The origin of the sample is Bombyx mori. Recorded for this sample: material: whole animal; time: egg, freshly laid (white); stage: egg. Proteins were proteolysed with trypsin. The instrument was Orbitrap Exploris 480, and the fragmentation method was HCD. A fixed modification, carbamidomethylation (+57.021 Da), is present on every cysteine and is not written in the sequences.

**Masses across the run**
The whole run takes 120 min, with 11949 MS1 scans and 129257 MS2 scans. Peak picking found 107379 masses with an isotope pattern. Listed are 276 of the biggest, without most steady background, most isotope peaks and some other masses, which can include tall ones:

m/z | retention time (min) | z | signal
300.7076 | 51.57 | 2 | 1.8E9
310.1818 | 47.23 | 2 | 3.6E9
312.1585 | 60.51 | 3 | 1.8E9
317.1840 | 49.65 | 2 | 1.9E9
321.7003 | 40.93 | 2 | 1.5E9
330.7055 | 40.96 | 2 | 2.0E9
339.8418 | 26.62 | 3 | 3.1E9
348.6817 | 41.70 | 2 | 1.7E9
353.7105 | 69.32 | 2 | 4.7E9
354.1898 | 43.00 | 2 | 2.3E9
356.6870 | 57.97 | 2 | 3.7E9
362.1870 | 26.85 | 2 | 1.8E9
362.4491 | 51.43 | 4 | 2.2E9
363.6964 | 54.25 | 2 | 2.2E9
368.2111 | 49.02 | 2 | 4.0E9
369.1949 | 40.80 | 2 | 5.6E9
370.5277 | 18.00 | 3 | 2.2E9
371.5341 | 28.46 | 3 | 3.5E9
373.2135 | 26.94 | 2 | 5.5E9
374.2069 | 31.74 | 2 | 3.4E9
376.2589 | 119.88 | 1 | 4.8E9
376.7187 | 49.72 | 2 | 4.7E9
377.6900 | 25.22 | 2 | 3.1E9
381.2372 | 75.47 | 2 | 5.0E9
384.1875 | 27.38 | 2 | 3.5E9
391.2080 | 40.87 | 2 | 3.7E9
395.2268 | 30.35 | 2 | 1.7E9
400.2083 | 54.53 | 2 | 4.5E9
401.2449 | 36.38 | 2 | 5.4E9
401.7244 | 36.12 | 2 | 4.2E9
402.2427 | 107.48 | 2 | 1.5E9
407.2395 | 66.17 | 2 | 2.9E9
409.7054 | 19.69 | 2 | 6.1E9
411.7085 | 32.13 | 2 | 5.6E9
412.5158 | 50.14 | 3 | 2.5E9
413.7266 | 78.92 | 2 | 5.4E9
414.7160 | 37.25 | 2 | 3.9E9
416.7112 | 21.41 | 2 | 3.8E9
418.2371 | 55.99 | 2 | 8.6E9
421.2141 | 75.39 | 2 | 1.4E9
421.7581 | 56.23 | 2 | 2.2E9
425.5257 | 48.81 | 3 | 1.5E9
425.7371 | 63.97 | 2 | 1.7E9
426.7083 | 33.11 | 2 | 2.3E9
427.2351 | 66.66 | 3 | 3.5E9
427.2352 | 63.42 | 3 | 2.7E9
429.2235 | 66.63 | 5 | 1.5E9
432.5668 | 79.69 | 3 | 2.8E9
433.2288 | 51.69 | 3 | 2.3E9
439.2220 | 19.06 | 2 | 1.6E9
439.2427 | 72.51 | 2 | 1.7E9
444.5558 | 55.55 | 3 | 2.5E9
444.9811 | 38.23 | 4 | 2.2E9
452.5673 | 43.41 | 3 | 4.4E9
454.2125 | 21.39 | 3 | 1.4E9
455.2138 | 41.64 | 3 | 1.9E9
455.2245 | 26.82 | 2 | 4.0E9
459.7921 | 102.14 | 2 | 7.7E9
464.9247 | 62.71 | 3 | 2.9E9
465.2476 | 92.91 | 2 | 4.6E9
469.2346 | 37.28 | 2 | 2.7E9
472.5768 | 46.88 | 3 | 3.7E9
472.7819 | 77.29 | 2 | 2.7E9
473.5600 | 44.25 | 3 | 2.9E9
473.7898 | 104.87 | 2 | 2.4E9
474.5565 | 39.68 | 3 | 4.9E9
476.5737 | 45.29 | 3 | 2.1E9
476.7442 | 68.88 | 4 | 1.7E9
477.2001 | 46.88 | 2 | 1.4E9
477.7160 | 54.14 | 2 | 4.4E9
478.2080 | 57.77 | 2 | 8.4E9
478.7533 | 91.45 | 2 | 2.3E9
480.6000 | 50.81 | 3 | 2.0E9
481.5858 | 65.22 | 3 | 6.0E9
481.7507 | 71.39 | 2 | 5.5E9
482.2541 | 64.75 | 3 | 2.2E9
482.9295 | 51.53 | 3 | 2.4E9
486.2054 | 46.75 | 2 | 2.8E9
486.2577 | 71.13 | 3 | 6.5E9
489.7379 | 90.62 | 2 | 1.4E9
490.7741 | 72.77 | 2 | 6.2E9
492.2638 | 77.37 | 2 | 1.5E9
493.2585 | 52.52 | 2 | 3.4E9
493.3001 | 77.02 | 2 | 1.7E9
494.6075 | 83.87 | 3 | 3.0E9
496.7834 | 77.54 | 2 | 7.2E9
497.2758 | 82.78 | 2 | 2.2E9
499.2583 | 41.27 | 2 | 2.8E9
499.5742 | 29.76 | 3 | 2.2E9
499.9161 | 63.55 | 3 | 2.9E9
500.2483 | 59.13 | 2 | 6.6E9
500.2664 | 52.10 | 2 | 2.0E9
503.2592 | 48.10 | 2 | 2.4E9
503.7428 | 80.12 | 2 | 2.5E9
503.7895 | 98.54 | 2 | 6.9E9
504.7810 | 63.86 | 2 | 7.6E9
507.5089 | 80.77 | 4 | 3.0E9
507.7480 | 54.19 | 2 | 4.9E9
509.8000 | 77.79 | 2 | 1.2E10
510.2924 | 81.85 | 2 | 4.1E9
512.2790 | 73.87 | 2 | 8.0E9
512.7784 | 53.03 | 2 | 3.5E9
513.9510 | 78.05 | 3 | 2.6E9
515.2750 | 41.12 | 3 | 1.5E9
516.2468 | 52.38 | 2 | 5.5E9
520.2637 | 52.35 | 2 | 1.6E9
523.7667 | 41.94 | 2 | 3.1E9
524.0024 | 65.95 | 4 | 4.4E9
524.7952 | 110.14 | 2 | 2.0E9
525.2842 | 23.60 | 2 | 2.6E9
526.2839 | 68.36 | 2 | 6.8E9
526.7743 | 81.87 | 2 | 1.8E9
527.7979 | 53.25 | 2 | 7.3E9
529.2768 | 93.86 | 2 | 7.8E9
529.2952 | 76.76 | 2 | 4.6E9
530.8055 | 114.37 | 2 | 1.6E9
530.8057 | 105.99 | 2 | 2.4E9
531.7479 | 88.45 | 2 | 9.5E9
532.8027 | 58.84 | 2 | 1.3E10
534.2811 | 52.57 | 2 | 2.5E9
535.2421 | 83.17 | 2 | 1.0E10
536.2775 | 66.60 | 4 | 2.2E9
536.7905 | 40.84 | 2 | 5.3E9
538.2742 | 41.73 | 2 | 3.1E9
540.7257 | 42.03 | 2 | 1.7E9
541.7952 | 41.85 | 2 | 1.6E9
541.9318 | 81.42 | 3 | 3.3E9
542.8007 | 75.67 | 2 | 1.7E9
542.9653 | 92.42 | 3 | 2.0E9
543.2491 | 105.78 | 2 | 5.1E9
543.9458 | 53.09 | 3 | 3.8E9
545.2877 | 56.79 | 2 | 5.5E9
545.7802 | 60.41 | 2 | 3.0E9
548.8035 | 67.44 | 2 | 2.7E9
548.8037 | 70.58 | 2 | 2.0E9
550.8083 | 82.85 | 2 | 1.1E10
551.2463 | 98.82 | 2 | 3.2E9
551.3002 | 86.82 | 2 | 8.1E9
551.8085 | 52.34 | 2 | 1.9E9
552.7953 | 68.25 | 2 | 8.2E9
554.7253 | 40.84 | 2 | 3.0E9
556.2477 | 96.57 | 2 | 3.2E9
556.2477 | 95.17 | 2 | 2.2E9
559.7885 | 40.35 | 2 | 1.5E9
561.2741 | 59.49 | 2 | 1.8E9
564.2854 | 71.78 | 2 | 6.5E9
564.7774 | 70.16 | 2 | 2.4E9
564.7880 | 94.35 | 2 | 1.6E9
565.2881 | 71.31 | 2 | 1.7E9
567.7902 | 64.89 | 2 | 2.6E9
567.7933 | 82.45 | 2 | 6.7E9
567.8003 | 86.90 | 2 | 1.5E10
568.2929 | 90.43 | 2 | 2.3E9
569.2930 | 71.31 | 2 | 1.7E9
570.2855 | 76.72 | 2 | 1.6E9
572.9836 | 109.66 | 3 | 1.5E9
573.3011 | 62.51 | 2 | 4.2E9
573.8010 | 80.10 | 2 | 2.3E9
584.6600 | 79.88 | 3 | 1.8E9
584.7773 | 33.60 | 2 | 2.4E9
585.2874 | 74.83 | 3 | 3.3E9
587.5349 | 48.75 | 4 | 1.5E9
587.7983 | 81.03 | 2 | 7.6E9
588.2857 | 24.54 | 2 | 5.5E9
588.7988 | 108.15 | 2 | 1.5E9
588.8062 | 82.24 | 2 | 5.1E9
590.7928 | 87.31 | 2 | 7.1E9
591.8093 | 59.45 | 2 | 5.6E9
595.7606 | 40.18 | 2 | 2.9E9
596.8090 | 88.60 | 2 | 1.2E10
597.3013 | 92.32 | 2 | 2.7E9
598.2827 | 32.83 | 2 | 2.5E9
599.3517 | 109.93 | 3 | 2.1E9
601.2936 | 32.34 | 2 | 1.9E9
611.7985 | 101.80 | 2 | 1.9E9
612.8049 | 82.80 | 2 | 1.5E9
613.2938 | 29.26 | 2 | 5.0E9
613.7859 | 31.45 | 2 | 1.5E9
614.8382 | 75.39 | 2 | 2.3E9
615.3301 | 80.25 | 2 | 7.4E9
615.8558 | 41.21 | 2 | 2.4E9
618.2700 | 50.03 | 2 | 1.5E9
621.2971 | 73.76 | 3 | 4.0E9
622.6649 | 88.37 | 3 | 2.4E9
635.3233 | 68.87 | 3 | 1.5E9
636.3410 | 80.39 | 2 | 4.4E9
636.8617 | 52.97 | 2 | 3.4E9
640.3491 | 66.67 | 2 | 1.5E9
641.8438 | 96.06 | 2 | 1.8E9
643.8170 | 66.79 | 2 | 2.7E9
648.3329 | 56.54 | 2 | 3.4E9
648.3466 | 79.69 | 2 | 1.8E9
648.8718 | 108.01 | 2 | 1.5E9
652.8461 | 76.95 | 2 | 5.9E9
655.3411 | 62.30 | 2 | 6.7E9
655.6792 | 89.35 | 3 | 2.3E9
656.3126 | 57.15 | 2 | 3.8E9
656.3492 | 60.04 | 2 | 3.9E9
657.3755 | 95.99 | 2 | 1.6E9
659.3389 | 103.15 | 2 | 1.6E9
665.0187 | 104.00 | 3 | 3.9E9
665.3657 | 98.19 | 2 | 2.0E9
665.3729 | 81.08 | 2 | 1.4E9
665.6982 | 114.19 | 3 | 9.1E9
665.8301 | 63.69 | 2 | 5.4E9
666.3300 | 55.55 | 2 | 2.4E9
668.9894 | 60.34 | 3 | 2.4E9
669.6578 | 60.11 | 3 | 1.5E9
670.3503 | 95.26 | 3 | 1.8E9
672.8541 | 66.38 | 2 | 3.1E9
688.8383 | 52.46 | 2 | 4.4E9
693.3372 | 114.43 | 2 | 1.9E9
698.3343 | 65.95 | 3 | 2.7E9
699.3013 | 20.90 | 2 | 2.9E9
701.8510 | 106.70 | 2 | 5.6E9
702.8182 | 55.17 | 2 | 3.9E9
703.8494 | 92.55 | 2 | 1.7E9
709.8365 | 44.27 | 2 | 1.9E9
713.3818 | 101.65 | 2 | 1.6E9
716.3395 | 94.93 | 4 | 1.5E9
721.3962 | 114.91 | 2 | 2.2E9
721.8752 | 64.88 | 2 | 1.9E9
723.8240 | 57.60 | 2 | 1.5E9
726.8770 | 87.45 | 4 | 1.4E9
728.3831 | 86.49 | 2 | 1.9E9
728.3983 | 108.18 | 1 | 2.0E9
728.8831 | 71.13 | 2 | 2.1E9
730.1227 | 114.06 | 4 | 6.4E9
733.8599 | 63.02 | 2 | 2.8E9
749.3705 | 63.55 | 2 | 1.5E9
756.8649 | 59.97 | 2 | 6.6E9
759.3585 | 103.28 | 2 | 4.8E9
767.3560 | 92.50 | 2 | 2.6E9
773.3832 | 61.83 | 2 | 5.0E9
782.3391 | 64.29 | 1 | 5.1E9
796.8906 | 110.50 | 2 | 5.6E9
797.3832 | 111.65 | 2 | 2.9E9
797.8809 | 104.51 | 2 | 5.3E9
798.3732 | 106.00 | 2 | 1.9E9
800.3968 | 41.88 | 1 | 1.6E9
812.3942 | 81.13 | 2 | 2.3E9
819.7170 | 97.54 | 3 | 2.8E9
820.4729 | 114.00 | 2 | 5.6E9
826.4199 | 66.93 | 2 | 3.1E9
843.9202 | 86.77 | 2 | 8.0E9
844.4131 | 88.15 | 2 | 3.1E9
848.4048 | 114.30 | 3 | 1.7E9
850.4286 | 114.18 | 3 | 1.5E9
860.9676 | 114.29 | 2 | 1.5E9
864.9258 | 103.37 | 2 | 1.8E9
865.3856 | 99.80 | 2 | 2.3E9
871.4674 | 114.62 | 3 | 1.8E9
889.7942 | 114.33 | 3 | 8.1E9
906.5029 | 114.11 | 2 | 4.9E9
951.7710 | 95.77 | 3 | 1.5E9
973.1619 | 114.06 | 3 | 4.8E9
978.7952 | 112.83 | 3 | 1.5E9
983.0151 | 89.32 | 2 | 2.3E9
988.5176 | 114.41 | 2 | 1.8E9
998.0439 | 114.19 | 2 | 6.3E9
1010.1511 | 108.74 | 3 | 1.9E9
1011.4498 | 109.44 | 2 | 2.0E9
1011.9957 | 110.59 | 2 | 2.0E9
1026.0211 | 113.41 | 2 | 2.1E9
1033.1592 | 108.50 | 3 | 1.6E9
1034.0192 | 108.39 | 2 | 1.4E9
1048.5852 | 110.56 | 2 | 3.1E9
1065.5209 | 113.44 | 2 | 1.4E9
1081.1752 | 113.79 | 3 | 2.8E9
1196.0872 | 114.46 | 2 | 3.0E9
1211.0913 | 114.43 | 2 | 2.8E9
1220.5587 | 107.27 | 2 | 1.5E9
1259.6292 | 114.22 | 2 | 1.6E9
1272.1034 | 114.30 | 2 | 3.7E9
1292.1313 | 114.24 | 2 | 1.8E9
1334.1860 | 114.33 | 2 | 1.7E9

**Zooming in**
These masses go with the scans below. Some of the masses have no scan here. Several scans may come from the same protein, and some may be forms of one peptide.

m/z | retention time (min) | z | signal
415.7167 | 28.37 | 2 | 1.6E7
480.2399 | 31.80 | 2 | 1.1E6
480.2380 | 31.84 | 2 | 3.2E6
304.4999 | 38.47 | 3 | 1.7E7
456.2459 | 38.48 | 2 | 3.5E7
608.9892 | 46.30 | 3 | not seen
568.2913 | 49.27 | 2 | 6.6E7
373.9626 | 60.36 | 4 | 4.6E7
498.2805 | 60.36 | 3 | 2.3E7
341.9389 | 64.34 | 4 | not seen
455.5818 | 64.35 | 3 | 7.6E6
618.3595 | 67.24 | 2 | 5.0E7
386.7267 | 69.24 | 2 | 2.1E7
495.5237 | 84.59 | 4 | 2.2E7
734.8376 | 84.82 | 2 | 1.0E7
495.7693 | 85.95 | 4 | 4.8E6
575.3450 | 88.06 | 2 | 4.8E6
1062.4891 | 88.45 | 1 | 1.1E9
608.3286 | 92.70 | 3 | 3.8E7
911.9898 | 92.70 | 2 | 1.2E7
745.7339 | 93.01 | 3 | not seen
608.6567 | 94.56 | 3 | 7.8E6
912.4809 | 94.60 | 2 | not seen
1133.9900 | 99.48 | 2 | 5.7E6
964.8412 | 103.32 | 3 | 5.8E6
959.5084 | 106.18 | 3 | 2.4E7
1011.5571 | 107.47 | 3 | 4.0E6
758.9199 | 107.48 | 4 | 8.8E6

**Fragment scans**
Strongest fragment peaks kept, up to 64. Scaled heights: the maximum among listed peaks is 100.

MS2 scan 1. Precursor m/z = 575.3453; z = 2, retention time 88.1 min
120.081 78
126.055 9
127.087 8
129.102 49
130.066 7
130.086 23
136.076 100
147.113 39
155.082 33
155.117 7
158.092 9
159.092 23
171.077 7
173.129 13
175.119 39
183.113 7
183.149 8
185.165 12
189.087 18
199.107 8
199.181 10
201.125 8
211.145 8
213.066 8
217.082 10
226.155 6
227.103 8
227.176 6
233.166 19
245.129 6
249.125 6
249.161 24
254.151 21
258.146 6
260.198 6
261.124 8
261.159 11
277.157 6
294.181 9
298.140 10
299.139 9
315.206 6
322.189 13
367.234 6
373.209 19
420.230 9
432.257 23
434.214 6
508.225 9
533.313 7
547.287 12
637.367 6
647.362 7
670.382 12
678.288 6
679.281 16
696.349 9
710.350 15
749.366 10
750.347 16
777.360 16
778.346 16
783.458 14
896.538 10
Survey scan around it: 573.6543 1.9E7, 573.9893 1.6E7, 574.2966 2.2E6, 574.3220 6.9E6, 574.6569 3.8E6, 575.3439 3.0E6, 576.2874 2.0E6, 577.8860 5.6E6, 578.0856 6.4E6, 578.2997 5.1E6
ID: (+26)-AGVIIHLCLK - 0.80 or something unlisted - 0.20
From: carnitine O-palmitoyltransferase (101737109, A0A8R2AIX3), if the peptide is right
Labelled peaks: 127.087 is a2, 129.102 is y1-H2O, 130.086 is y1-NH3, 147.113 is y1, 155.082 is b2, 226.155 is a3, 254.151 is b3, 260.198 is y2, 367.234 is b4, 420.230 is y3, 533.313 is y4, 670.382 is y5, 783.458 is y6, 896.538 is y7

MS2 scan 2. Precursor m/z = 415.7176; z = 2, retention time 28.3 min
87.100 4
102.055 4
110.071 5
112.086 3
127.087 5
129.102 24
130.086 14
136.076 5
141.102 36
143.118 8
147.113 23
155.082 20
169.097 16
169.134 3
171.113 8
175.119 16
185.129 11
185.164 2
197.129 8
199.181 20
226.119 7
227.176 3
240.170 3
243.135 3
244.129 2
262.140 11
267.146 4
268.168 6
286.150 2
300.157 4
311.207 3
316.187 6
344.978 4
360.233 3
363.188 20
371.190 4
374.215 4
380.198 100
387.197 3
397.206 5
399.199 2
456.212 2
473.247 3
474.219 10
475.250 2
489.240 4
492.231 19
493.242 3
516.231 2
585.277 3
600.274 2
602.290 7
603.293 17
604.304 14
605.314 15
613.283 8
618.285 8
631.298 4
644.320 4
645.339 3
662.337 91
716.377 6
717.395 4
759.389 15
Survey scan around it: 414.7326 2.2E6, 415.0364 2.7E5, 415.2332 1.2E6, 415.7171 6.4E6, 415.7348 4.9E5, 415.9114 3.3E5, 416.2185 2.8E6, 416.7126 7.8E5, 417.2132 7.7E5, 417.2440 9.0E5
ID: APGIETDK - 0.99
From: carnitine O-palmitoyltransferase (101737109, A0A8R2AIX3)
Labelled peaks: 102.055 is E immonium, 127.087 is int(PG-CO), 129.102 is y1-H2O, 130.086 is y1-NH3, 141.102 is a2, 143.118 is int(GI-CO), 147.113 is y1, 155.082 is int(PG), 169.097 is b2, 171.113 is int(GI), 226.119 is b3, 243.135 is int(IE), 244.129 is y2-H2O, 262.140 is y2, 268.168 is int(PGI), 300.157 is int(GIE), 363.188 is y3, 371.190 is y7-H2O++, 380.198 is y7++, 397.206 is int(PGIE), 474.219 is y4-H2O, 492.231 is y4, 605.314 is y5, 613.283 is int(PGIETD), 644.320 is y6-H2O, 662.337 is y6, 759.389 is y7

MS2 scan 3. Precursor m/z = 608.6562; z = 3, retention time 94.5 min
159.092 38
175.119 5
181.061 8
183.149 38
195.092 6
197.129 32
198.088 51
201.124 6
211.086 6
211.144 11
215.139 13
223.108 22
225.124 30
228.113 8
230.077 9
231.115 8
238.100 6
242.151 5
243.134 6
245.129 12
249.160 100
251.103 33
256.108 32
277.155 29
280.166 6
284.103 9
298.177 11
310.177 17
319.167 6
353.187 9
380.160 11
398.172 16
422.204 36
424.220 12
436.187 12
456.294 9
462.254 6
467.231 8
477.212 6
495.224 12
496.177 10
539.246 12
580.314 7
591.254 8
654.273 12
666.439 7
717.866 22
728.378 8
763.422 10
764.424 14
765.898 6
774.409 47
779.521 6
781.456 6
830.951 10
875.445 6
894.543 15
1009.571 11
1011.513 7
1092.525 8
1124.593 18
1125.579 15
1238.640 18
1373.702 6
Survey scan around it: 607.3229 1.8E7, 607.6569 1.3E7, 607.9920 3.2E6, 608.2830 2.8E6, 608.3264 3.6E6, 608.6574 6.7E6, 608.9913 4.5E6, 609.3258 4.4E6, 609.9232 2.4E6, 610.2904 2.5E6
ID: YLLSVRPLLDN(deam)DNYK - 0.98
From: carnitine O-palmitoyltransferase (101737109, A0A8R2AIX3)
Labelled peaks: 249.160 is a2, 277.155 is b2, 310.177 is y2, 424.220 is y3, 456.294 is int(LSVR), 539.246 is y4, 654.273 is y5, 717.866 is y12++, 765.898 is y13-NH3++, 774.409 is y13++, 830.951 is y14++, 1092.525 is y9

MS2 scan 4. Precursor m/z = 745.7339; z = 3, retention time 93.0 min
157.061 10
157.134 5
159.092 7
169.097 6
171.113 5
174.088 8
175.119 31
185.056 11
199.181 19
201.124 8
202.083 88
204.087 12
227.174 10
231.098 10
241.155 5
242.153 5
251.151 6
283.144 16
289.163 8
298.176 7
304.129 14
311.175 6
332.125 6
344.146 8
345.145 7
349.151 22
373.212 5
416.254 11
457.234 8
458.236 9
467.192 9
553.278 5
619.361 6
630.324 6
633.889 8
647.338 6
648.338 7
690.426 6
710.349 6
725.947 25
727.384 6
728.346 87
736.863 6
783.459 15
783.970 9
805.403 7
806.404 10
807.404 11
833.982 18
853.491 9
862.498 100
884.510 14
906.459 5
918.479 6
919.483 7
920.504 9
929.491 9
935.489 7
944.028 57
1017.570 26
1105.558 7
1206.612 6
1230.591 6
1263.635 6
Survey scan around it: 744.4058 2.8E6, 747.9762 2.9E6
ID: SNFYGTDAILLRPTQIQAAR - 0.99
From: carnitine O-palmitoyltransferase (101737109, A0A8R2AIX3)
Labelled peaks: 174.088 is a2, 175.119 is y1, 185.056 is b2-NH3, 199.181 is int(IL-CO), 202.083 is b2, 227.174 is int(IL), 242.153 is int(QI), 332.125 is b3-NH3, 349.151 is b3, 633.889 is y11++, 690.426 is y12++, 725.947 is y13++, 783.459 is y14++, 833.982 is y15++, 853.491 is y16-H2O++, 862.498 is y16++, 884.510 is y8, 944.028 is y17++, 1017.570 is y18++

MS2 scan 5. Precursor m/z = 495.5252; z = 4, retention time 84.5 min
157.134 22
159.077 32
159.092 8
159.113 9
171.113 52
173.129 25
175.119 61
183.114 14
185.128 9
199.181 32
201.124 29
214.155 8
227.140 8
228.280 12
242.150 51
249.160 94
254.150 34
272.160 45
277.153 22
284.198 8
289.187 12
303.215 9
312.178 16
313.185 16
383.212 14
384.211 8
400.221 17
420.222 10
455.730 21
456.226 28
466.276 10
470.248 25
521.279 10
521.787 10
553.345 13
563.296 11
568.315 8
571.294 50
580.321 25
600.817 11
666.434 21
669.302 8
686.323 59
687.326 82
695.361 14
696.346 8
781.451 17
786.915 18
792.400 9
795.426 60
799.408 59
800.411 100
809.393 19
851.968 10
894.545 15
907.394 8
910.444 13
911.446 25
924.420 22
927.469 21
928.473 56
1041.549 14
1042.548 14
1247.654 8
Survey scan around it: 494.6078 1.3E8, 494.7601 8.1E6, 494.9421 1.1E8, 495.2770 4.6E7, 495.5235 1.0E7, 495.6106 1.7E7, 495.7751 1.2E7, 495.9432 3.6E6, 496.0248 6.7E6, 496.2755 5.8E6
Compared with scan 3, this peptide measures about 155.12 Da heavier. Shared peaks include scan 3's b2. Shifted by that mass, divided by the ion's charge: scan 3's y5 to 809.393 (y6 here), y12++ to 795.426 (y13++ here), y13++ to 851.968 (y14++ here).
ID: YLLSVRPLLDNDNYKR - 0.99
From: carnitine O-palmitoyltransferase (101737109, A0A8R2AIX3)
Labelled peaks: 175.119 is y1, 249.160 is a2, 277.153 is b2, 303.215 is y2, 466.276 is y3, 563.296 is y4-NH3, 568.315 is y14+++, 580.321 is y4, 786.915 is y13-NH3++, 795.426 is y13++, 809.393 is y6, 851.968 is y14++, 907.394 is y7-NH3, 924.420 is y7
Likely co-fragmented peptide: GLISALQLDTSAHR, charge 3, m/z 494.61; its peaks: 171.113 is b2, 284.198 is b3, 312.178 is y2, 470.248 is y4, 571.294 is y5, 686.323 is y6, 799.408 is y7, 927.469 is y8

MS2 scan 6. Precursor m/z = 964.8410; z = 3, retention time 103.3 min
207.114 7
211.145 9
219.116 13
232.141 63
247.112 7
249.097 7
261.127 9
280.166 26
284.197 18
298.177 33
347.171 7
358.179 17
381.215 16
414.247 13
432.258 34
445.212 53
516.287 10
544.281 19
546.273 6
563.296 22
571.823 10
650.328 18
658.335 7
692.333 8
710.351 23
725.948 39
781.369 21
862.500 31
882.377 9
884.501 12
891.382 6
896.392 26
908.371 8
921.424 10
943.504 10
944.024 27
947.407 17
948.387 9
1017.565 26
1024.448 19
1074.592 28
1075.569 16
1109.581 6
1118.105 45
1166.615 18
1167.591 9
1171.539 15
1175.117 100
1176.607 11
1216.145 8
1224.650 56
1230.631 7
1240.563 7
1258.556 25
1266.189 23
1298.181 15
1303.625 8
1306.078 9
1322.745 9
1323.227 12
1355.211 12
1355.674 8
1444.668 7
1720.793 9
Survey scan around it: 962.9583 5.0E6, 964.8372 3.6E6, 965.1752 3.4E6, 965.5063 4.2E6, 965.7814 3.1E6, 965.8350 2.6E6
Relative to scan 4, the neutral mass is about 657.32 Da heavier. The peaks in common include scan 4's y8, y13++, y16++, y17++ and y18++.
ID: SPLM(ox)VNSNFYGTDAILLRPTQIQAAR - 0.90
From: carnitine O-palmitoyltransferase (101737109, A0A8R2AIX3)
Labelled peaks: 211.145 is int(PL), 219.116 is int(M(ox)V-CO), 247.112 is int(M(ox)V), 261.127 is int(LM(ox)), 280.166 is b3-H2O, 298.177 is b3, 358.179 is int(PLM(ox)), 381.215 is b4-CH4SO, 445.212 is b4, 516.287 is a5, 544.281 is b5, 658.335 is b6, 725.948 is y13++, 862.500 is y16++, 884.501 is y8, 944.024 is y17++, 1017.565 is y18++, 1074.592 is y19++, 1109.581 is y20-NH3++, 1118.105 is y20++, 1166.615 is y21-NH3++, 1175.117 is y21++, 1216.145 is y22-NH3++, 1224.650 is b22++, 1298.181 is y23++

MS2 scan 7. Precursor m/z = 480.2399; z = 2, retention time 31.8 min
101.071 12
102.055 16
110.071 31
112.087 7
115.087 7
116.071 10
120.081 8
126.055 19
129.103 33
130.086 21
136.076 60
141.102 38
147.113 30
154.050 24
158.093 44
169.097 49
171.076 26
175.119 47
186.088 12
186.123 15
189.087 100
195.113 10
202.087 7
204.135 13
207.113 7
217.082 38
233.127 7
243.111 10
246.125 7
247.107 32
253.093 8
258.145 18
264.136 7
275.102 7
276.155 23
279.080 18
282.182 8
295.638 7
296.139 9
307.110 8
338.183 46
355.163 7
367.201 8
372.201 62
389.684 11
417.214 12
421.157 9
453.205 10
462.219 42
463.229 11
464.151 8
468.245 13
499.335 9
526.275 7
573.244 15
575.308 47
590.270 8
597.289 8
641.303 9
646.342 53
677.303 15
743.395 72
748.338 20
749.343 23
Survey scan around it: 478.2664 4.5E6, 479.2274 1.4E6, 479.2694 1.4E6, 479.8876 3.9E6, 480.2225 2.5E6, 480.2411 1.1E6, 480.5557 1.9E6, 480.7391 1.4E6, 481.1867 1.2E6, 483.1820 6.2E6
ID: SEPAIGEEK - 0.99
From: carnitine O-palmitoyltransferase (101737109, A0A8R2AIX3)
Labelled peaks: 102.055 is E immonium, 129.103 is y1-H2O, 130.086 is y1-NH3, 147.113 is y1, 189.087 is a2, 217.082 is b2, 258.145 is y2-H2O, 276.155 is y2, 282.182 is int(PAI), 372.201 is y7++, 462.219 is y4, 468.245 is int(PAIGE), 575.308 is y5, 597.289 is int(PAIGEE), 646.342 is y6, 743.395 is y7

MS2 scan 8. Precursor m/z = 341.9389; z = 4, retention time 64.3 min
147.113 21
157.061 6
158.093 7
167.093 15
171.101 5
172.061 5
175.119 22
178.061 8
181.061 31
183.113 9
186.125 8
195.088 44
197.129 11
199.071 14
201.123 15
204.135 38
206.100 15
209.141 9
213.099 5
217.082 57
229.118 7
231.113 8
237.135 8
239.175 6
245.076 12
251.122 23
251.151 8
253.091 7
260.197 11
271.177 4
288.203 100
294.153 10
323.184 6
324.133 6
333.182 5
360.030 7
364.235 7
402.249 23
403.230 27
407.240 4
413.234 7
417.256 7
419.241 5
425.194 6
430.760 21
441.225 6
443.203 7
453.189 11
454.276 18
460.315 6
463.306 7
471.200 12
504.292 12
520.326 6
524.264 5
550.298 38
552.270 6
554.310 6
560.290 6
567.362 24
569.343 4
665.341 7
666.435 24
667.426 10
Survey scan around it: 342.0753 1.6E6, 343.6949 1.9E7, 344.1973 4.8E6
ID: LDEFGHVLLHGK - 0.99
From: carnitine O-palmitoyltransferase (101737109, A0A8R2AIX3)
Labelled peaks: 147.113 is y1, 171.101 is y3++, 186.125 is y2-H2O, 201.123 is a2, 204.135 is y2, 229.118 is b2, 323.184 is y3-H2O, 364.235 is int(LLH), 402.249 is y7++, 407.240 is int(GHVL), 430.760 is y8++, 441.225 is int(FGHV), 454.276 is y4, 463.306 is int(HVLL), 471.200 is int(EFGH), 504.292 is y9++, 567.362 is y5, 666.435 is y6

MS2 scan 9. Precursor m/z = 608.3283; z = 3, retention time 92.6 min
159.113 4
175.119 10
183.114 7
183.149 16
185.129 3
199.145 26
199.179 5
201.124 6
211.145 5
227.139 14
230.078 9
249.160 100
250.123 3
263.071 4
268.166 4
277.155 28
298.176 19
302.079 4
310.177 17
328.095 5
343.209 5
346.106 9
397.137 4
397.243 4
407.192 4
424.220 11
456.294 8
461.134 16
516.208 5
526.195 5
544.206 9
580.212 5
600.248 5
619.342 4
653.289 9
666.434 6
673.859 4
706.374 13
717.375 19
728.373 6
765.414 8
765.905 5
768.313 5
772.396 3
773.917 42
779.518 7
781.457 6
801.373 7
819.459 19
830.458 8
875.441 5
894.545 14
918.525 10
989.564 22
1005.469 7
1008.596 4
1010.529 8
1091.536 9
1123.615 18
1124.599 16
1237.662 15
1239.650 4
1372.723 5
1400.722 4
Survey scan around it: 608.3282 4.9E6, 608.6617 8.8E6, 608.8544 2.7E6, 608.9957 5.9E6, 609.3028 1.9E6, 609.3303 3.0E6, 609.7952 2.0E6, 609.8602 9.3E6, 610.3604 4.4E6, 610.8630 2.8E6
Compared with scan 3, the neutral mass is about 0.98 Da lighter. Recurring here: that scan's b2, y2 and y3. Moved by the same mass, divided by the ion's charge: scan 3's y5 to 653.289, y9 to 1091.536, y12++ to 717.375, y13++ to 773.917, y14++ to 830.458.
ID: YLLSVRPLLDNDNYK - 0.99
From: carnitine O-palmitoyltransferase (101737109, A0A8R2AIX3)
Labelled peaks: 249.160 is a2, 277.155 is b2, 310.177 is y2, 343.209 is int(SVR), 407.192 is y3-NH3, 424.220 is y3, 456.294 is int(LSVR), 653.289 is y5, 673.859 is y11++, 717.375 is y12++, 768.313 is y6, 773.917 is y13++, 830.458 is y14++, 1091.536 is y9

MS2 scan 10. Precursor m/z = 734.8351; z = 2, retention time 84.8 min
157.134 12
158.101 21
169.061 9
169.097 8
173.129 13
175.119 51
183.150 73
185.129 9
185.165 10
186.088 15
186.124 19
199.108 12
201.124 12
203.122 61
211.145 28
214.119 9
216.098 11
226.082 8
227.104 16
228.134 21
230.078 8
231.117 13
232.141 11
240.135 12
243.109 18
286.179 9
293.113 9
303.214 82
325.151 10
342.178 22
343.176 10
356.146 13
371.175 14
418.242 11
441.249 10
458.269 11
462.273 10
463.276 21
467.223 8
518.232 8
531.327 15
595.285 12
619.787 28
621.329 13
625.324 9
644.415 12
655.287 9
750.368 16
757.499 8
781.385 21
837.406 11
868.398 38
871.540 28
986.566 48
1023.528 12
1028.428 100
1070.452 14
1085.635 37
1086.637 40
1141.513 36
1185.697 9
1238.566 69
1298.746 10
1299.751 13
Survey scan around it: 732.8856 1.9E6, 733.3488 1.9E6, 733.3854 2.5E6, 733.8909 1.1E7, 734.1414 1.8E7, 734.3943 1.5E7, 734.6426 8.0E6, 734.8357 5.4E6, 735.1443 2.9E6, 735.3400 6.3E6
ID: MVPLCSWQYER - 0.90
From: carnitine O-palmitoyltransferase (101737109, A0A8R2AIX3)
Labelled peaks: 175.119 is y1, 203.122 is a2, 231.117 is b2, 371.175 is int(PLC), 441.249 is b4, 467.223 is y3, 595.285 is y4, 619.787 is y9++, 868.398 is y6, 1028.428 is y7, 1141.513 is y8, 1238.566 is y9

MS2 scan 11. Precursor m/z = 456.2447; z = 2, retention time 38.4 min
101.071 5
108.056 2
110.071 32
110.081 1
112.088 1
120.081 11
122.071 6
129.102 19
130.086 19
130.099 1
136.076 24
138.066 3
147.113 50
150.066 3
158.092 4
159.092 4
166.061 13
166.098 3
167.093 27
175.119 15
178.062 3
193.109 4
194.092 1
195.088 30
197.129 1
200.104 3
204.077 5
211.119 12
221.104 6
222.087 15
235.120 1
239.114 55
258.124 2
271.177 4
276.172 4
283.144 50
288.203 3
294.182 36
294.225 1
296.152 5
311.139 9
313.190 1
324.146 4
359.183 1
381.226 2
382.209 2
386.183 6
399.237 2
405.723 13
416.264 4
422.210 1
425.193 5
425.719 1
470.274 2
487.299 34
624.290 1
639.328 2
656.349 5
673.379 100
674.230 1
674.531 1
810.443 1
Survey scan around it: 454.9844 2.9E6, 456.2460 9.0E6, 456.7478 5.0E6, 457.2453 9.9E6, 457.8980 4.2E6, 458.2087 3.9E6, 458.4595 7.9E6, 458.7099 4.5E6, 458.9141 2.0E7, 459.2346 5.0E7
ID: THWAQIR - 0.99
From: carnitine O-palmitoyltransferase (101737109, A0A8R2AIX3)
Labelled peaks: 101.071 is Q immonium, 110.071 is H immonium, 112.088 is R-NH3 immonium, 158.092 is y1-NH3, 159.092 is W immonium, 175.119 is y1, 200.104 is int(AQ), 211.119 is a2, 221.104 is b2-H2O, 239.114 is b2, 258.124 is int(WA), 271.177 is y2-NH3, 288.203 is y2, 296.152 is int(HW-CO), 313.190 is int(AQI), 324.146 is int(HW), 386.183 is int(WAQ), 399.237 is y3-NH3, 405.723 is y6++, 416.264 is y3, 425.193 is b3, 470.274 is y4-NH3, 487.299 is y4, 624.290 is b5, 656.349 is y5-NH3, 673.379 is y5, 810.443 is y6

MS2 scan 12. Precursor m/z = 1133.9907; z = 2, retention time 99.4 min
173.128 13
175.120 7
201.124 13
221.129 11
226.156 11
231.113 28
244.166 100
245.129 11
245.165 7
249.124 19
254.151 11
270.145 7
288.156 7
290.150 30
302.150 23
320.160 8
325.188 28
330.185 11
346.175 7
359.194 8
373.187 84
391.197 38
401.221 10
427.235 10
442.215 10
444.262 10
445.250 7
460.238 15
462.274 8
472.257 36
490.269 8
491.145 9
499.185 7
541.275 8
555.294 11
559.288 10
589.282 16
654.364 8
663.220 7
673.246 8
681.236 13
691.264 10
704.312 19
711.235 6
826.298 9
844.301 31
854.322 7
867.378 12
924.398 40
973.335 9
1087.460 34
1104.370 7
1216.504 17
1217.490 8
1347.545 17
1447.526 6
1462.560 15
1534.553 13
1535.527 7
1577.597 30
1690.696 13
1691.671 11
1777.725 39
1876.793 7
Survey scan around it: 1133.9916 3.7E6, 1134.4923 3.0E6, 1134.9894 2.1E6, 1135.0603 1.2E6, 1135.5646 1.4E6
ID: AAFTVSLDDMEYGYDETDPK - 0.99
From: carnitine O-palmitoyltransferase (101737109, A0A8R2AIX3)
Labelled peaks: 173.128 is int(TV-CO), 201.124 is int(TV), 221.129 is int(FT-CO), 226.156 is y2-H2O, 231.113 is int(FT-H2O), 244.166 is y2, 249.124 is int(FT), 270.145 is int(TVS-H2O), 288.156 is int(TVS), 290.150 is b3, 302.150 is int(AFT-H2O), 320.160 is int(AFT), 359.194 is y3, 373.187 is b4-H2O, 391.197 is b4, 460.238 is y4, 462.274 is a5, 472.257 is b5-H2O, 490.269 is b5, 491.145 is int(DDME), 499.185 is int(YGYD), 559.288 is b6-H2O, 589.282 is y5, 704.312 is y6, 867.378 is y7, 924.398 is y8, 1087.460 is y9, 1216.504 is y10, 1347.545 is y11, 1462.560 is y12, 1577.597 is y13, 1690.696 is y14, 1777.725 is y15, 1876.793 is y16

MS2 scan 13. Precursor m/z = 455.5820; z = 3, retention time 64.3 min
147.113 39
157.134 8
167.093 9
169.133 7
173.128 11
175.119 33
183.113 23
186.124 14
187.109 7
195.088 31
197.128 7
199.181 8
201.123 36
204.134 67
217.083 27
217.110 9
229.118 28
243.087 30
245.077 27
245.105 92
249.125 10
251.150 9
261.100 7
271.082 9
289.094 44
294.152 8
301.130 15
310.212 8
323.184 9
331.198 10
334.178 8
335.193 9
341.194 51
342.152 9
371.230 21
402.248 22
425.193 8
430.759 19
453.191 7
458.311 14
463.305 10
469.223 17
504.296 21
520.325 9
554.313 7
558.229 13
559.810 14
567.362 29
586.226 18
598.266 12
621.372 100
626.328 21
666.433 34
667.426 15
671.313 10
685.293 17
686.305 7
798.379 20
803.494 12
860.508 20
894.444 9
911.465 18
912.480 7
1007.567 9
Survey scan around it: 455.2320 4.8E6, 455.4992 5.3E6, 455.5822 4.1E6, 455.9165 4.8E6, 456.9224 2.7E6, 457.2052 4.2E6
Same neutral mass as scan 8, at another charge and at about the same time. Recurring here: that scan's b2, y1, y2, y5, y6, y7++, y8++ and y9++.
ID: LDEFGHVLLHGK - 0.99
From: carnitine O-palmitoyltransferase (101737109, A0A8R2AIX3)
Labelled peaks: 147.113 is y1, 186.124 is y2-H2O, 187.109 is y2-NH3, 201.123 is a2, 204.134 is y2, 229.118 is b2, 323.184 is y3-H2O, 341.194 is y3, 402.248 is y7++, 430.759 is y8++, 463.305 is int(HVLL), 504.296 is y9++, 559.810 is y10-H2O++, 567.362 is y5, 626.328 is y11++, 666.433 is y6, 798.379 is b7, 803.494 is y7, 860.508 is y8, 911.465 is b8

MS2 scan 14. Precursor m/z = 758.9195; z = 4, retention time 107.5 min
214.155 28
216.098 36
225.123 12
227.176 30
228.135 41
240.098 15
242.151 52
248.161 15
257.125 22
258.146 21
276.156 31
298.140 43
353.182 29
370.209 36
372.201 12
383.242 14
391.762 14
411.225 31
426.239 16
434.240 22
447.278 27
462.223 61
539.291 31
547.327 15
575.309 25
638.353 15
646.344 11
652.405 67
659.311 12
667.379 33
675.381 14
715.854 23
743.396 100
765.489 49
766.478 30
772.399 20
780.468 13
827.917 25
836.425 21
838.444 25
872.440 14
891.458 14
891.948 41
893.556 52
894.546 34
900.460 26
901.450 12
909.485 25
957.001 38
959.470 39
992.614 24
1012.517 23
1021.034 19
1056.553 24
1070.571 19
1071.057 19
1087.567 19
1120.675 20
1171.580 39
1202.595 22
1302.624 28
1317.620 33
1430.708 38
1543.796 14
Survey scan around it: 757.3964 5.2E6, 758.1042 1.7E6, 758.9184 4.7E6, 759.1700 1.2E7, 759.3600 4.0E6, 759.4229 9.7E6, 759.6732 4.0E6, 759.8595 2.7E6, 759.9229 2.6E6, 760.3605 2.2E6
Compared with scan 7, this peptide measures about 2073.18 Da heavier. Shared peaks include that scan's y2, y4, y5, y6, y7 and y7++.
ID: LLKPAEIQVQIQQILDDKSEPAIGEEK - 0.99
From: carnitine O-palmitoyltransferase (101737109, A0A8R2AIX3)
Labelled peaks: 214.155 is int(IQ-CO), 227.176 is b2, 228.135 is int(QV), 242.151 is int(IQ), 257.125 is int(QQ), 258.146 is y2-H2O, 276.156 is y2, 298.140 is int(PAE), 370.209 is int(QIQ), 372.201 is y7++, 411.225 is int(PAEI), 426.239 is int(KPAE), 447.278 is b8++, 462.223 is y4, 575.309 is y5, 638.353 is int(PAEIQV), 646.344 is y6, 652.405 is b6, 659.311 is y12++, 715.854 is y13++, 743.396 is y7, 765.489 is b7, 772.399 is y14++, 827.917 is y15-NH3++, 836.425 is y15++, 872.440 is y8, 891.458 is y16-H2O++, 891.948 is y16-NH3++, 893.556 is b8, 900.460 is y16++, 957.001 is y17++, 959.470 is y9, 992.614 is b9, 1012.517 is y18-NH3++, 1021.034 is y18++, 1070.571 is y19++, 1087.567 is y10, 1120.675 is b10, 1202.595 is y11, 1317.620 is y12, 1430.708 is y13, 1543.796 is y14
Likely co-fragmented peptide: NTMDFAYQLWTK, charge 2, m/z 759.36; its peaks: 216.098 is b2, 248.161 is y2, 434.240 is y3, 547.327 is y4, 675.381 is y5, 838.444 is y6, 909.485 is y7, 1056.553 is y8, 1171.580 is y9, 1302.624 is y10

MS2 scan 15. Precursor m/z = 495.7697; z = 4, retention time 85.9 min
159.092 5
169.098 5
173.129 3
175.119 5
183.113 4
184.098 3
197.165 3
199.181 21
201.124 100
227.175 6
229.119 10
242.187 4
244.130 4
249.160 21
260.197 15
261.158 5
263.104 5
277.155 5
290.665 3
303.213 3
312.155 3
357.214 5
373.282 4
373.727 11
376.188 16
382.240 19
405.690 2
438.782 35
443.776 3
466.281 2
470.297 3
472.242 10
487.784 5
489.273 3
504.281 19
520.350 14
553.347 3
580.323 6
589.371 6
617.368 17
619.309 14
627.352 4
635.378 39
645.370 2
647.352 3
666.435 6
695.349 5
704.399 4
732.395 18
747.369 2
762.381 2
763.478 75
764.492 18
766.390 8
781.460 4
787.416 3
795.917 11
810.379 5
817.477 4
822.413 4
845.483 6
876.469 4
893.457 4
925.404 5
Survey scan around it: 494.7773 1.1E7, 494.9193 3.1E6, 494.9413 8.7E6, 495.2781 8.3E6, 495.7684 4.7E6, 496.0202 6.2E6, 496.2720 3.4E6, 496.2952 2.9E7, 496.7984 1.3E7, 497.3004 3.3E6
Relative to scan 5, this peptide measures about 0.98 Da heavier. Recurring here: scan 5's b2, y1, y2, y3 and y4. Moved by the same mass, divided by the ion's charge: that scan's y6 to 810.379, y7 to 925.404, y13++ to 795.917.
ID: YLLSVRPLLDN(deam)DNYKR - 0.90
From: carnitine O-palmitoyltransferase (101737109, A0A8R2AIX3)
Labelled peaks: 175.119 is y1, 249.160 is a2, 277.155 is b2, 290.665 is y4++, 303.213 is y2, 405.690 is y6++, 466.281 is y3, 580.323 is y4, 695.349 is y5, 795.917 is y13++, 810.379 is y6, 925.404 is y7

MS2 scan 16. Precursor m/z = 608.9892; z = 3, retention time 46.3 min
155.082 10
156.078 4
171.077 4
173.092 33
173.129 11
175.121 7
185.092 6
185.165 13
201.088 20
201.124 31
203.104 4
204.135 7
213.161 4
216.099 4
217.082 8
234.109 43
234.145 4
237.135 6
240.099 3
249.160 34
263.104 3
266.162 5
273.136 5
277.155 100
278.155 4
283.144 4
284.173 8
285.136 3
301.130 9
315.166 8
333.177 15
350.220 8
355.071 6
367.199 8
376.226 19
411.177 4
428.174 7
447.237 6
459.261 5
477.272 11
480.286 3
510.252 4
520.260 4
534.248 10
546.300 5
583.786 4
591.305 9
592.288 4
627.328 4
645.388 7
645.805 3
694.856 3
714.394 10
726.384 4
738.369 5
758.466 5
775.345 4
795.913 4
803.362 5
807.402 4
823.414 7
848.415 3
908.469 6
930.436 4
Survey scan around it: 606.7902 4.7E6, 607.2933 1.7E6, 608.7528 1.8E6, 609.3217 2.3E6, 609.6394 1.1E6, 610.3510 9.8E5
ID: LVHYQDSSHIVVYHK - 0.90
From: carnitine O-palmitoyltransferase (101737109, A0A8R2AIX3)
Labelled peaks: 185.165 is a2, 213.161 is b2, 266.162 is y2-H2O, 284.173 is y2, 350.220 is b3, 447.237 is y3, 534.248 is b9++, 738.369 is y12++, 758.466 is y6, 930.436 is b8

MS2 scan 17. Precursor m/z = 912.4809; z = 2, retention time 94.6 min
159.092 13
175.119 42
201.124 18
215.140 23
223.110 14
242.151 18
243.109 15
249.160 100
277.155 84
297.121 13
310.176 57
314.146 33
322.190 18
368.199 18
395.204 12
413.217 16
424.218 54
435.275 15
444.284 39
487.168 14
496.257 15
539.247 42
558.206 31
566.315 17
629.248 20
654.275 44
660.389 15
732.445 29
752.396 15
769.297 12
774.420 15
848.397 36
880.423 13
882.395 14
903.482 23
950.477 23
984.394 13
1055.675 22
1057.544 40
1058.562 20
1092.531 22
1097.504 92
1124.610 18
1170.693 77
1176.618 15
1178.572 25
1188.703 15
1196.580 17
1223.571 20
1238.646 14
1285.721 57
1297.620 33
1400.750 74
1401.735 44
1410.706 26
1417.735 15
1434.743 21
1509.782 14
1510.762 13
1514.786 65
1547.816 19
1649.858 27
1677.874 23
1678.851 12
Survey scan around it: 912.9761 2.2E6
The same neutral mass as scan 3, at another charge and at about the same time. The peaks in common include that scan's b2, y2, y3, y4, y5, y9 and y13++.
ID: YLLSVRPLLDN(deam)DNYK - 0.99
From: carnitine O-palmitoyltransferase (101737109, A0A8R2AIX3)
Labelled peaks: 201.124 is int(LS), 249.160 is a2, 277.155 is b2, 310.176 is y2, 424.218 is y3, 539.247 is y4, 654.275 is y5, 732.445 is b6, 769.297 is y6, 774.420 is y13++, 882.395 is y7, 903.482 is precursor-H2O++, 1055.675 is b9, 1092.531 is y9, 1170.693 is b10, 1285.721 is b11, 1400.750 is b12, 1434.743 is y12, 1514.786 is b13, 1547.816 is y13, 1649.858 is a14, 1677.874 is b14

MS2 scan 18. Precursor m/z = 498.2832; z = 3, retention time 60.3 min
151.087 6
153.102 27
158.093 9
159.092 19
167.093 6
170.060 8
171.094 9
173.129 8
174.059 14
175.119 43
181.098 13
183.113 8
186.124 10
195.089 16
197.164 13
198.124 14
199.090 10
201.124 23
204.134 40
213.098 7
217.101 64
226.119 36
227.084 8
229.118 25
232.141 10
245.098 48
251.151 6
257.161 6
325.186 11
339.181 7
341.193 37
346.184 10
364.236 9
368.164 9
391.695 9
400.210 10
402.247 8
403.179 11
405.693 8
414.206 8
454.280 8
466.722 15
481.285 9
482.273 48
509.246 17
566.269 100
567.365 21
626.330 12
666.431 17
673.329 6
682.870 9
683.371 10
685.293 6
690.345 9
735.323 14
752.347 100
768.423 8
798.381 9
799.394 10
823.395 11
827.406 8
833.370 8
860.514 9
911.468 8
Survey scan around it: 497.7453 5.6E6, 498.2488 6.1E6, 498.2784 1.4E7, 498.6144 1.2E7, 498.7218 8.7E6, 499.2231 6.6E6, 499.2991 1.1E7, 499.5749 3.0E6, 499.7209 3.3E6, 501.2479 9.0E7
Against scan 8, this peptide measures about 128.10 Da heavier. Recurring here: that scan's y2, y4, y5, y6 and y7++.
ID: KLDEFGHVLLHGK - 0.99
From: carnitine O-palmitoyltransferase (101737109, A0A8R2AIX3)
Labelled peaks: 186.124 is y2-H2O, 204.134 is y2, 341.193 is y3, 402.247 is y7++, 405.693 is b7-NH3++, 414.206 is b7++, 454.280 is y4, 567.365 is y5, 626.330 is y11++, 666.431 is y6, 682.870 is y12++, 683.371 is y12++ iso1, 690.345 is b6, 827.406 is b7, 860.514 is y8

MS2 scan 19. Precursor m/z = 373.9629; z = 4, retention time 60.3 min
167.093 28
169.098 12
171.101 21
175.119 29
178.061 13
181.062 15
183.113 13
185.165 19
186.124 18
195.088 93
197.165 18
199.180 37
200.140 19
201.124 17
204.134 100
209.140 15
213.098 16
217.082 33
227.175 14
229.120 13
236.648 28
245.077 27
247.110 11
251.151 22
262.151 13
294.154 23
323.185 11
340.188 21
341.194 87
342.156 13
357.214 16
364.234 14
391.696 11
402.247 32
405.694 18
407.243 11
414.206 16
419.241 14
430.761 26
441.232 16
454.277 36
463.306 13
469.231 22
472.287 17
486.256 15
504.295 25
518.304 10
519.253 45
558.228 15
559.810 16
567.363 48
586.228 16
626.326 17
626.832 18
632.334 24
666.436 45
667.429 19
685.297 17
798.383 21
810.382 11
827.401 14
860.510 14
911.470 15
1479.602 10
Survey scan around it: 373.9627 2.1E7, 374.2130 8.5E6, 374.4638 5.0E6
The same neutral mass as scan 18, at another charge and at about the same time. Recurring here: scan 18's y2, y3, y4, y5, y6, y7++, y8 and y11++.
ID: KLDEFGHVLLHGK - 0.99
From: carnitine O-palmitoyltransferase (101737109, A0A8R2AIX3)
Labelled peaks: 167.093 is int(GH-CO), 171.101 is y3++, 186.124 is y2-H2O, 195.088 is int(GH), 199.180 is int(LL-CO), 201.124 is int(LD-CO), 204.134 is y2, 217.082 is int(DE-CO), 227.175 is int(LL), 229.120 is int(LD), 245.077 is int(DE), 251.151 is int(LH), 294.154 is int(GHV), 323.185 is y3-H2O, 340.188 is b3-NH3, 341.194 is y3, 342.156 is int(FGH), 357.214 is b3, 364.234 is int(LLH), 402.247 is y7++, 405.694 is b7-NH3++, 407.243 is int(GHVL), 414.206 is b7++, 430.761 is y8++, 454.277 is y4, 463.306 is int(HVLL), 469.231 is b4-NH3, 486.256 is b4, 504.295 is y9++, 559.810 is y10-H2O++, 567.363 is y5, 626.326 is y11++, 626.832 is y11++ iso1, 666.436 is y6, 810.382 is b7-NH3, 827.401 is b7, 860.510 is y8

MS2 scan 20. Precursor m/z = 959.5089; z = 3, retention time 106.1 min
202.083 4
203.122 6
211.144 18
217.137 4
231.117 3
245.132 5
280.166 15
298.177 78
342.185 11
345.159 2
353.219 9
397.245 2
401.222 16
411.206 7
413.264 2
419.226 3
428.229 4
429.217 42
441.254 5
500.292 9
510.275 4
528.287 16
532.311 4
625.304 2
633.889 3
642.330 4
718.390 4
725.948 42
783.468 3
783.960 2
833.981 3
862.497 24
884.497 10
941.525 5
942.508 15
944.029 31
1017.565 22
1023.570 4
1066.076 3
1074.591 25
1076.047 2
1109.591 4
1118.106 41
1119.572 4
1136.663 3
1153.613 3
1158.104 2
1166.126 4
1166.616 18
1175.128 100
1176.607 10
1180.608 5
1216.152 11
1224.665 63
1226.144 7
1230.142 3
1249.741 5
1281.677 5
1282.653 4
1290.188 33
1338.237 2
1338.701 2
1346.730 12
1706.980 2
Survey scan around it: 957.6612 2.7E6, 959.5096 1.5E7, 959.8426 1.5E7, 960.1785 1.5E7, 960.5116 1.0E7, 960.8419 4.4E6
Against scan 6, this peptide measures about 16.00 Da lighter. The peaks in common include that scan's y8, y13++, y16++, y17++, y18++, y19++, y20++ and y21++. Shifted by that mass, divided by the ion's charge: that scan's b4 to 429.217, b5 to 528.287, b6 to 642.330, y23++ to 1290.188.
ID: SPLMVNSNFYGTDAILLRPTQIQAAR - 0.99
From: carnitine O-palmitoyltransferase (101737109, A0A8R2AIX3)
Labelled peaks: 202.083 is int(NS), 203.122 is int(MV-CO), 211.144 is int(PL), 217.137 is int(LM-CO), 231.117 is int(MV), 245.132 is int(LM), 280.166 is b3-H2O, 298.177 is b3, 342.185 is int(PLM), 345.159 is int(MVN), 401.222 is a4, 411.206 is b4-H2O, 428.229 is y4-NH3, 429.217 is b4, 441.254 is int(PLMV), 500.292 is a5, 510.275 is b5-H2O, 528.287 is b5, 625.304 is b6-NH3, 633.889 is y11++, 642.330 is b6, 725.948 is y13++, 783.468 is y14++, 833.981 is y15++, 862.497 is y16++, 884.497 is y8, 944.029 is y17++, 1017.565 is y18++, 1023.570 is y9-NH3, 1066.076 is y19-NH3++, 1074.591 is y19++, 1109.591 is y20-NH3++, 1118.106 is y20++, 1136.663 is y10-NH3, 1166.126 is y21-H2O++, 1166.616 is y21-NH3++, 1175.128 is y21++, 1216.152 is y22-NH3++, 1224.665 is y22++, 1249.741 is y11-NH3, 1281.677 is y23-NH3++, 1290.188 is y23++, 1346.730 is y24++, 1706.980 is y16-NH3

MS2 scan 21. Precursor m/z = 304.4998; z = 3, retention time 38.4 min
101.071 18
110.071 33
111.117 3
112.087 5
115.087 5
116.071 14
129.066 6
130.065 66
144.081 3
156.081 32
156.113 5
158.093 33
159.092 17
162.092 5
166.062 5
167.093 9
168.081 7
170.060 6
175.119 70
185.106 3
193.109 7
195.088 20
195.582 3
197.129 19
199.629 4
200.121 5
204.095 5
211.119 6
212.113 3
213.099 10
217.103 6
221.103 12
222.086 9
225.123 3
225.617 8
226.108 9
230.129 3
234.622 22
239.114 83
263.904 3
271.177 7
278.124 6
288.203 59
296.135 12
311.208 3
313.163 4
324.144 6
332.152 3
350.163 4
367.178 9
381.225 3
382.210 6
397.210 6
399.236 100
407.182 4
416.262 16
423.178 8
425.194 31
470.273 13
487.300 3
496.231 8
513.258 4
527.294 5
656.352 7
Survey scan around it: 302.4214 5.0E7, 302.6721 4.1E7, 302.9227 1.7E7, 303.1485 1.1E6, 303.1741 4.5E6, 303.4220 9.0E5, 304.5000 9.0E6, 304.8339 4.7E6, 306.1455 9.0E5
Same neutral mass as scan 11, at another charge and at about the same time. Recurring here: that scan's b2, b3, y1, y2, y3 and y4.
ID: THWAQIR - 0.99
From: carnitine O-palmitoyltransferase (101737109, A0A8R2AIX3)
Labelled peaks: 101.071 is Q immonium, 110.071 is H immonium, 112.087 is R-NH3 immonium, 158.093 is y1-NH3, 159.092 is W immonium, 175.119 is y1, 200.121 is y3-NH3++, 204.095 is b3-H2O++, 211.119 is a2, 213.099 is b3++, 221.103 is b2-H2O, 239.114 is b2, 271.177 is y2-NH3, 288.203 is y2, 324.144 is int(HW), 397.210 is y6-NH3++, 399.236 is y3-NH3, 407.182 is b3-H2O, 416.262 is y3, 425.194 is b3, 470.273 is y4-NH3, 487.300 is y4, 496.231 is b4, 656.352 is y5-NH3

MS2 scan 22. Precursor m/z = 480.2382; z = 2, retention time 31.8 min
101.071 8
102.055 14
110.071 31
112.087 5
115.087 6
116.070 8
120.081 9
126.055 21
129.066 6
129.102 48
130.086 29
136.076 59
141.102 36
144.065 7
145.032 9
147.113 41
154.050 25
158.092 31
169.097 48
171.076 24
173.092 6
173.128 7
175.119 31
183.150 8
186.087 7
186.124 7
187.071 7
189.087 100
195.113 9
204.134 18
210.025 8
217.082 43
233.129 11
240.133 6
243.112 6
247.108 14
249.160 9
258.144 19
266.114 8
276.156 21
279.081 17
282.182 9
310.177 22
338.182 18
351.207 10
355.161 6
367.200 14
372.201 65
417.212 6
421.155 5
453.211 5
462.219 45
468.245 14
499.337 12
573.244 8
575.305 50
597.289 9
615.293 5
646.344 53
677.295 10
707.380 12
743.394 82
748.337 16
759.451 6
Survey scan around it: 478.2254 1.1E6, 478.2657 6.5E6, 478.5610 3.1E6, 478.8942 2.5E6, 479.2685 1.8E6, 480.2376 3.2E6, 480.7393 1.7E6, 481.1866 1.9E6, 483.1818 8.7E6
Same precursor as scan 7 and at about the same time. The peaks in common include scan 7's b2, y1, y2, y4, y5, y6, y7 and y7++.
ID: SEPAIGEEK - 0.99
From: carnitine O-palmitoyltransferase (101737109, A0A8R2AIX3)
Labelled peaks: 102.055 is E immonium, 129.102 is y1-H2O, 130.086 is y1-NH3, 141.102 is int(PA-CO), 147.113 is y1, 169.097 is int(PA), 187.071 is int(GE), 189.087 is a2, 217.082 is b2, 258.144 is y2-H2O, 276.156 is y2, 282.182 is int(PAI), 372.201 is y7++, 462.219 is y4, 468.245 is int(PAIGE), 575.305 is y5, 597.289 is int(PAIGEE), 646.344 is y6, 743.394 is y7

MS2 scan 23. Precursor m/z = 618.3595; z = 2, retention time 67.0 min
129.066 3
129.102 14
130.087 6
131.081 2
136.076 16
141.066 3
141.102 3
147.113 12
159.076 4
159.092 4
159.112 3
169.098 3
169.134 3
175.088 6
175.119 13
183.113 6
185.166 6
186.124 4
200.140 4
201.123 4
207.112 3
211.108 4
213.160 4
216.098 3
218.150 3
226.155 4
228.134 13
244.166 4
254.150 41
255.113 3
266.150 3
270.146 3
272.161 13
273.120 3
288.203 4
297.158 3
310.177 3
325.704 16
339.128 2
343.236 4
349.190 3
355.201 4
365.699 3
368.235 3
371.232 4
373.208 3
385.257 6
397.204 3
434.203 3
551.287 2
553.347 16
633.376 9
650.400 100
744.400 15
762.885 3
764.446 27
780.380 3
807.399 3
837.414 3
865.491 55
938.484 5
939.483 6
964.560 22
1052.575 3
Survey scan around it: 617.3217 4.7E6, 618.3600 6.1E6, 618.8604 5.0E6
ID: GTIVTNPPAPIR - 0.99
From: carnitine O-palmitoyltransferase (101737109, A0A8R2AIX3)
Labelled peaks: 131.081 is a2, 141.066 is b2-H2O, 141.102 is int(PA-CO), 159.076 is b2, 169.098 is int(PA), 175.119 is y1, 183.113 is int(VT-H2O), 185.166 is int(IV-CO), 201.123 is int(VT), 213.160 is int(IV), 216.098 is int(TN), 244.166 is a3, 254.150 is b3-H2O, 266.150 is int(PPA), 272.161 is b3, 288.203 is y2, 325.704 is y6++, 343.236 is a4, 371.232 is b4, 385.257 is y3, 553.347 is y5, 633.376 is y6-NH3, 650.400 is y6, 764.446 is y7, 865.491 is y8, 964.560 is y9

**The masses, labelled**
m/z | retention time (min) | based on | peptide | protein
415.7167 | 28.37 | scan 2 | APGIETDK | carnitine O-palmitoyltransferase (A0A8R2AIX3)
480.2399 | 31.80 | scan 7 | SEPAIGEEK | carnitine O-palmitoyltransferase (A0A8R2AIX3)
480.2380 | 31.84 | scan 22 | SEPAIGEEK | carnitine O-palmitoyltransferase (A0A8R2AIX3)
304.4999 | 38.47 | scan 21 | THWAQIR | carnitine O-palmitoyltransferase (A0A8R2AIX3)
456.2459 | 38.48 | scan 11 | THWAQIR | carnitine O-palmitoyltransferase (A0A8R2AIX3)
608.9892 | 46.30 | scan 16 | LVHYQDSSHIVVYHK | carnitine O-palmitoyltransferase (A0A8R2AIX3)
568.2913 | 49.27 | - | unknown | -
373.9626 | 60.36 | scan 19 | KLDEFGHVLLHGK | carnitine O-palmitoyltransferase (A0A8R2AIX3)
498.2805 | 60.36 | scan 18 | KLDEFGHVLLHGK | carnitine O-palmitoyltransferase (A0A8R2AIX3)
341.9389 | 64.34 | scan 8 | LDEFGHVLLHGK | carnitine O-palmitoyltransferase (A0A8R2AIX3)
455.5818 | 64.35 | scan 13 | LDEFGHVLLHGK | carnitine O-palmitoyltransferase (A0A8R2AIX3)
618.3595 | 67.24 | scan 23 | GTIVTNPPAPIR | carnitine O-palmitoyltransferase (A0A8R2AIX3)
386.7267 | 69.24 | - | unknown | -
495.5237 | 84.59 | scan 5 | YLLSVRPLLDNDNYKR | carnitine O-palmitoyltransferase (A0A8R2AIX3)
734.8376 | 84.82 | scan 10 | MVPLCSWQYER | carnitine O-palmitoyltransferase (A0A8R2AIX3)
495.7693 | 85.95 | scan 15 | YLLSVRPLLDN(deam)DNYKR | carnitine O-palmitoyltransferase (A0A8R2AIX3)
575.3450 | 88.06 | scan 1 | (+26)-AGVIIHLCLK (uncertain) | carnitine O-palmitoyltransferase (A0A8R2AIX3), if the peptide is right
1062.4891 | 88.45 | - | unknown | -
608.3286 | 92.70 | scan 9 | YLLSVRPLLDNDNYK | carnitine O-palmitoyltransferase (A0A8R2AIX3)
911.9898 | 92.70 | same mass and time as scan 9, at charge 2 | YLLSVRPLLDNDNYK | carnitine O-palmitoyltransferase (A0A8R2AIX3)
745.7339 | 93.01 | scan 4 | SNFYGTDAILLRPTQIQAAR | carnitine O-palmitoyltransferase (A0A8R2AIX3)
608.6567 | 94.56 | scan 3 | YLLSVRPLLDN(deam)DNYK | carnitine O-palmitoyltransferase (A0A8R2AIX3)
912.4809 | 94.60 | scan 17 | YLLSVRPLLDN(deam)DNYK | carnitine O-palmitoyltransferase (A0A8R2AIX3)
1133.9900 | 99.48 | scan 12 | AAFTVSLDDMEYGYDETDPK | carnitine O-palmitoyltransferase (A0A8R2AIX3)
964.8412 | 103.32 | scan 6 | SPLM(ox)VNSNFYGTDAILLRPTQIQAAR | carnitine O-palmitoyltransferase (A0A8R2AIX3)
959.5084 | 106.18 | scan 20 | SPLMVNSNFYGTDAILLRPTQIQAAR | carnitine O-palmitoyltransferase (A0A8R2AIX3)
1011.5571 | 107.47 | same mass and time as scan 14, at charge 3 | LLKPAEIQVQIQQILDDKSEPAIGEEK | carnitine O-palmitoyltransferase (A0A8R2AIX3)
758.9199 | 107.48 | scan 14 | LLKPAEIQVQIQQILDDKSEPAIGEEK | carnitine O-palmitoyltransferase (A0A8R2AIX3)

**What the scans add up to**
- Scans 2, 3, 4, 5, 6, 7, 8, 9, 10, 11, 12, 13, 14, 15, 16, 17, 18, 19, 20, 21, 22 and 23: 14 peptides of carnitine O-palmitoyltransferase (101737109, A0A8R2AIX3). These scans cover residues 186-201, 246-271, 299-309, 316-338, 352-378, 388-394, 413-445 and 503-514 of its 778 residues. Scan 1 may belong here too.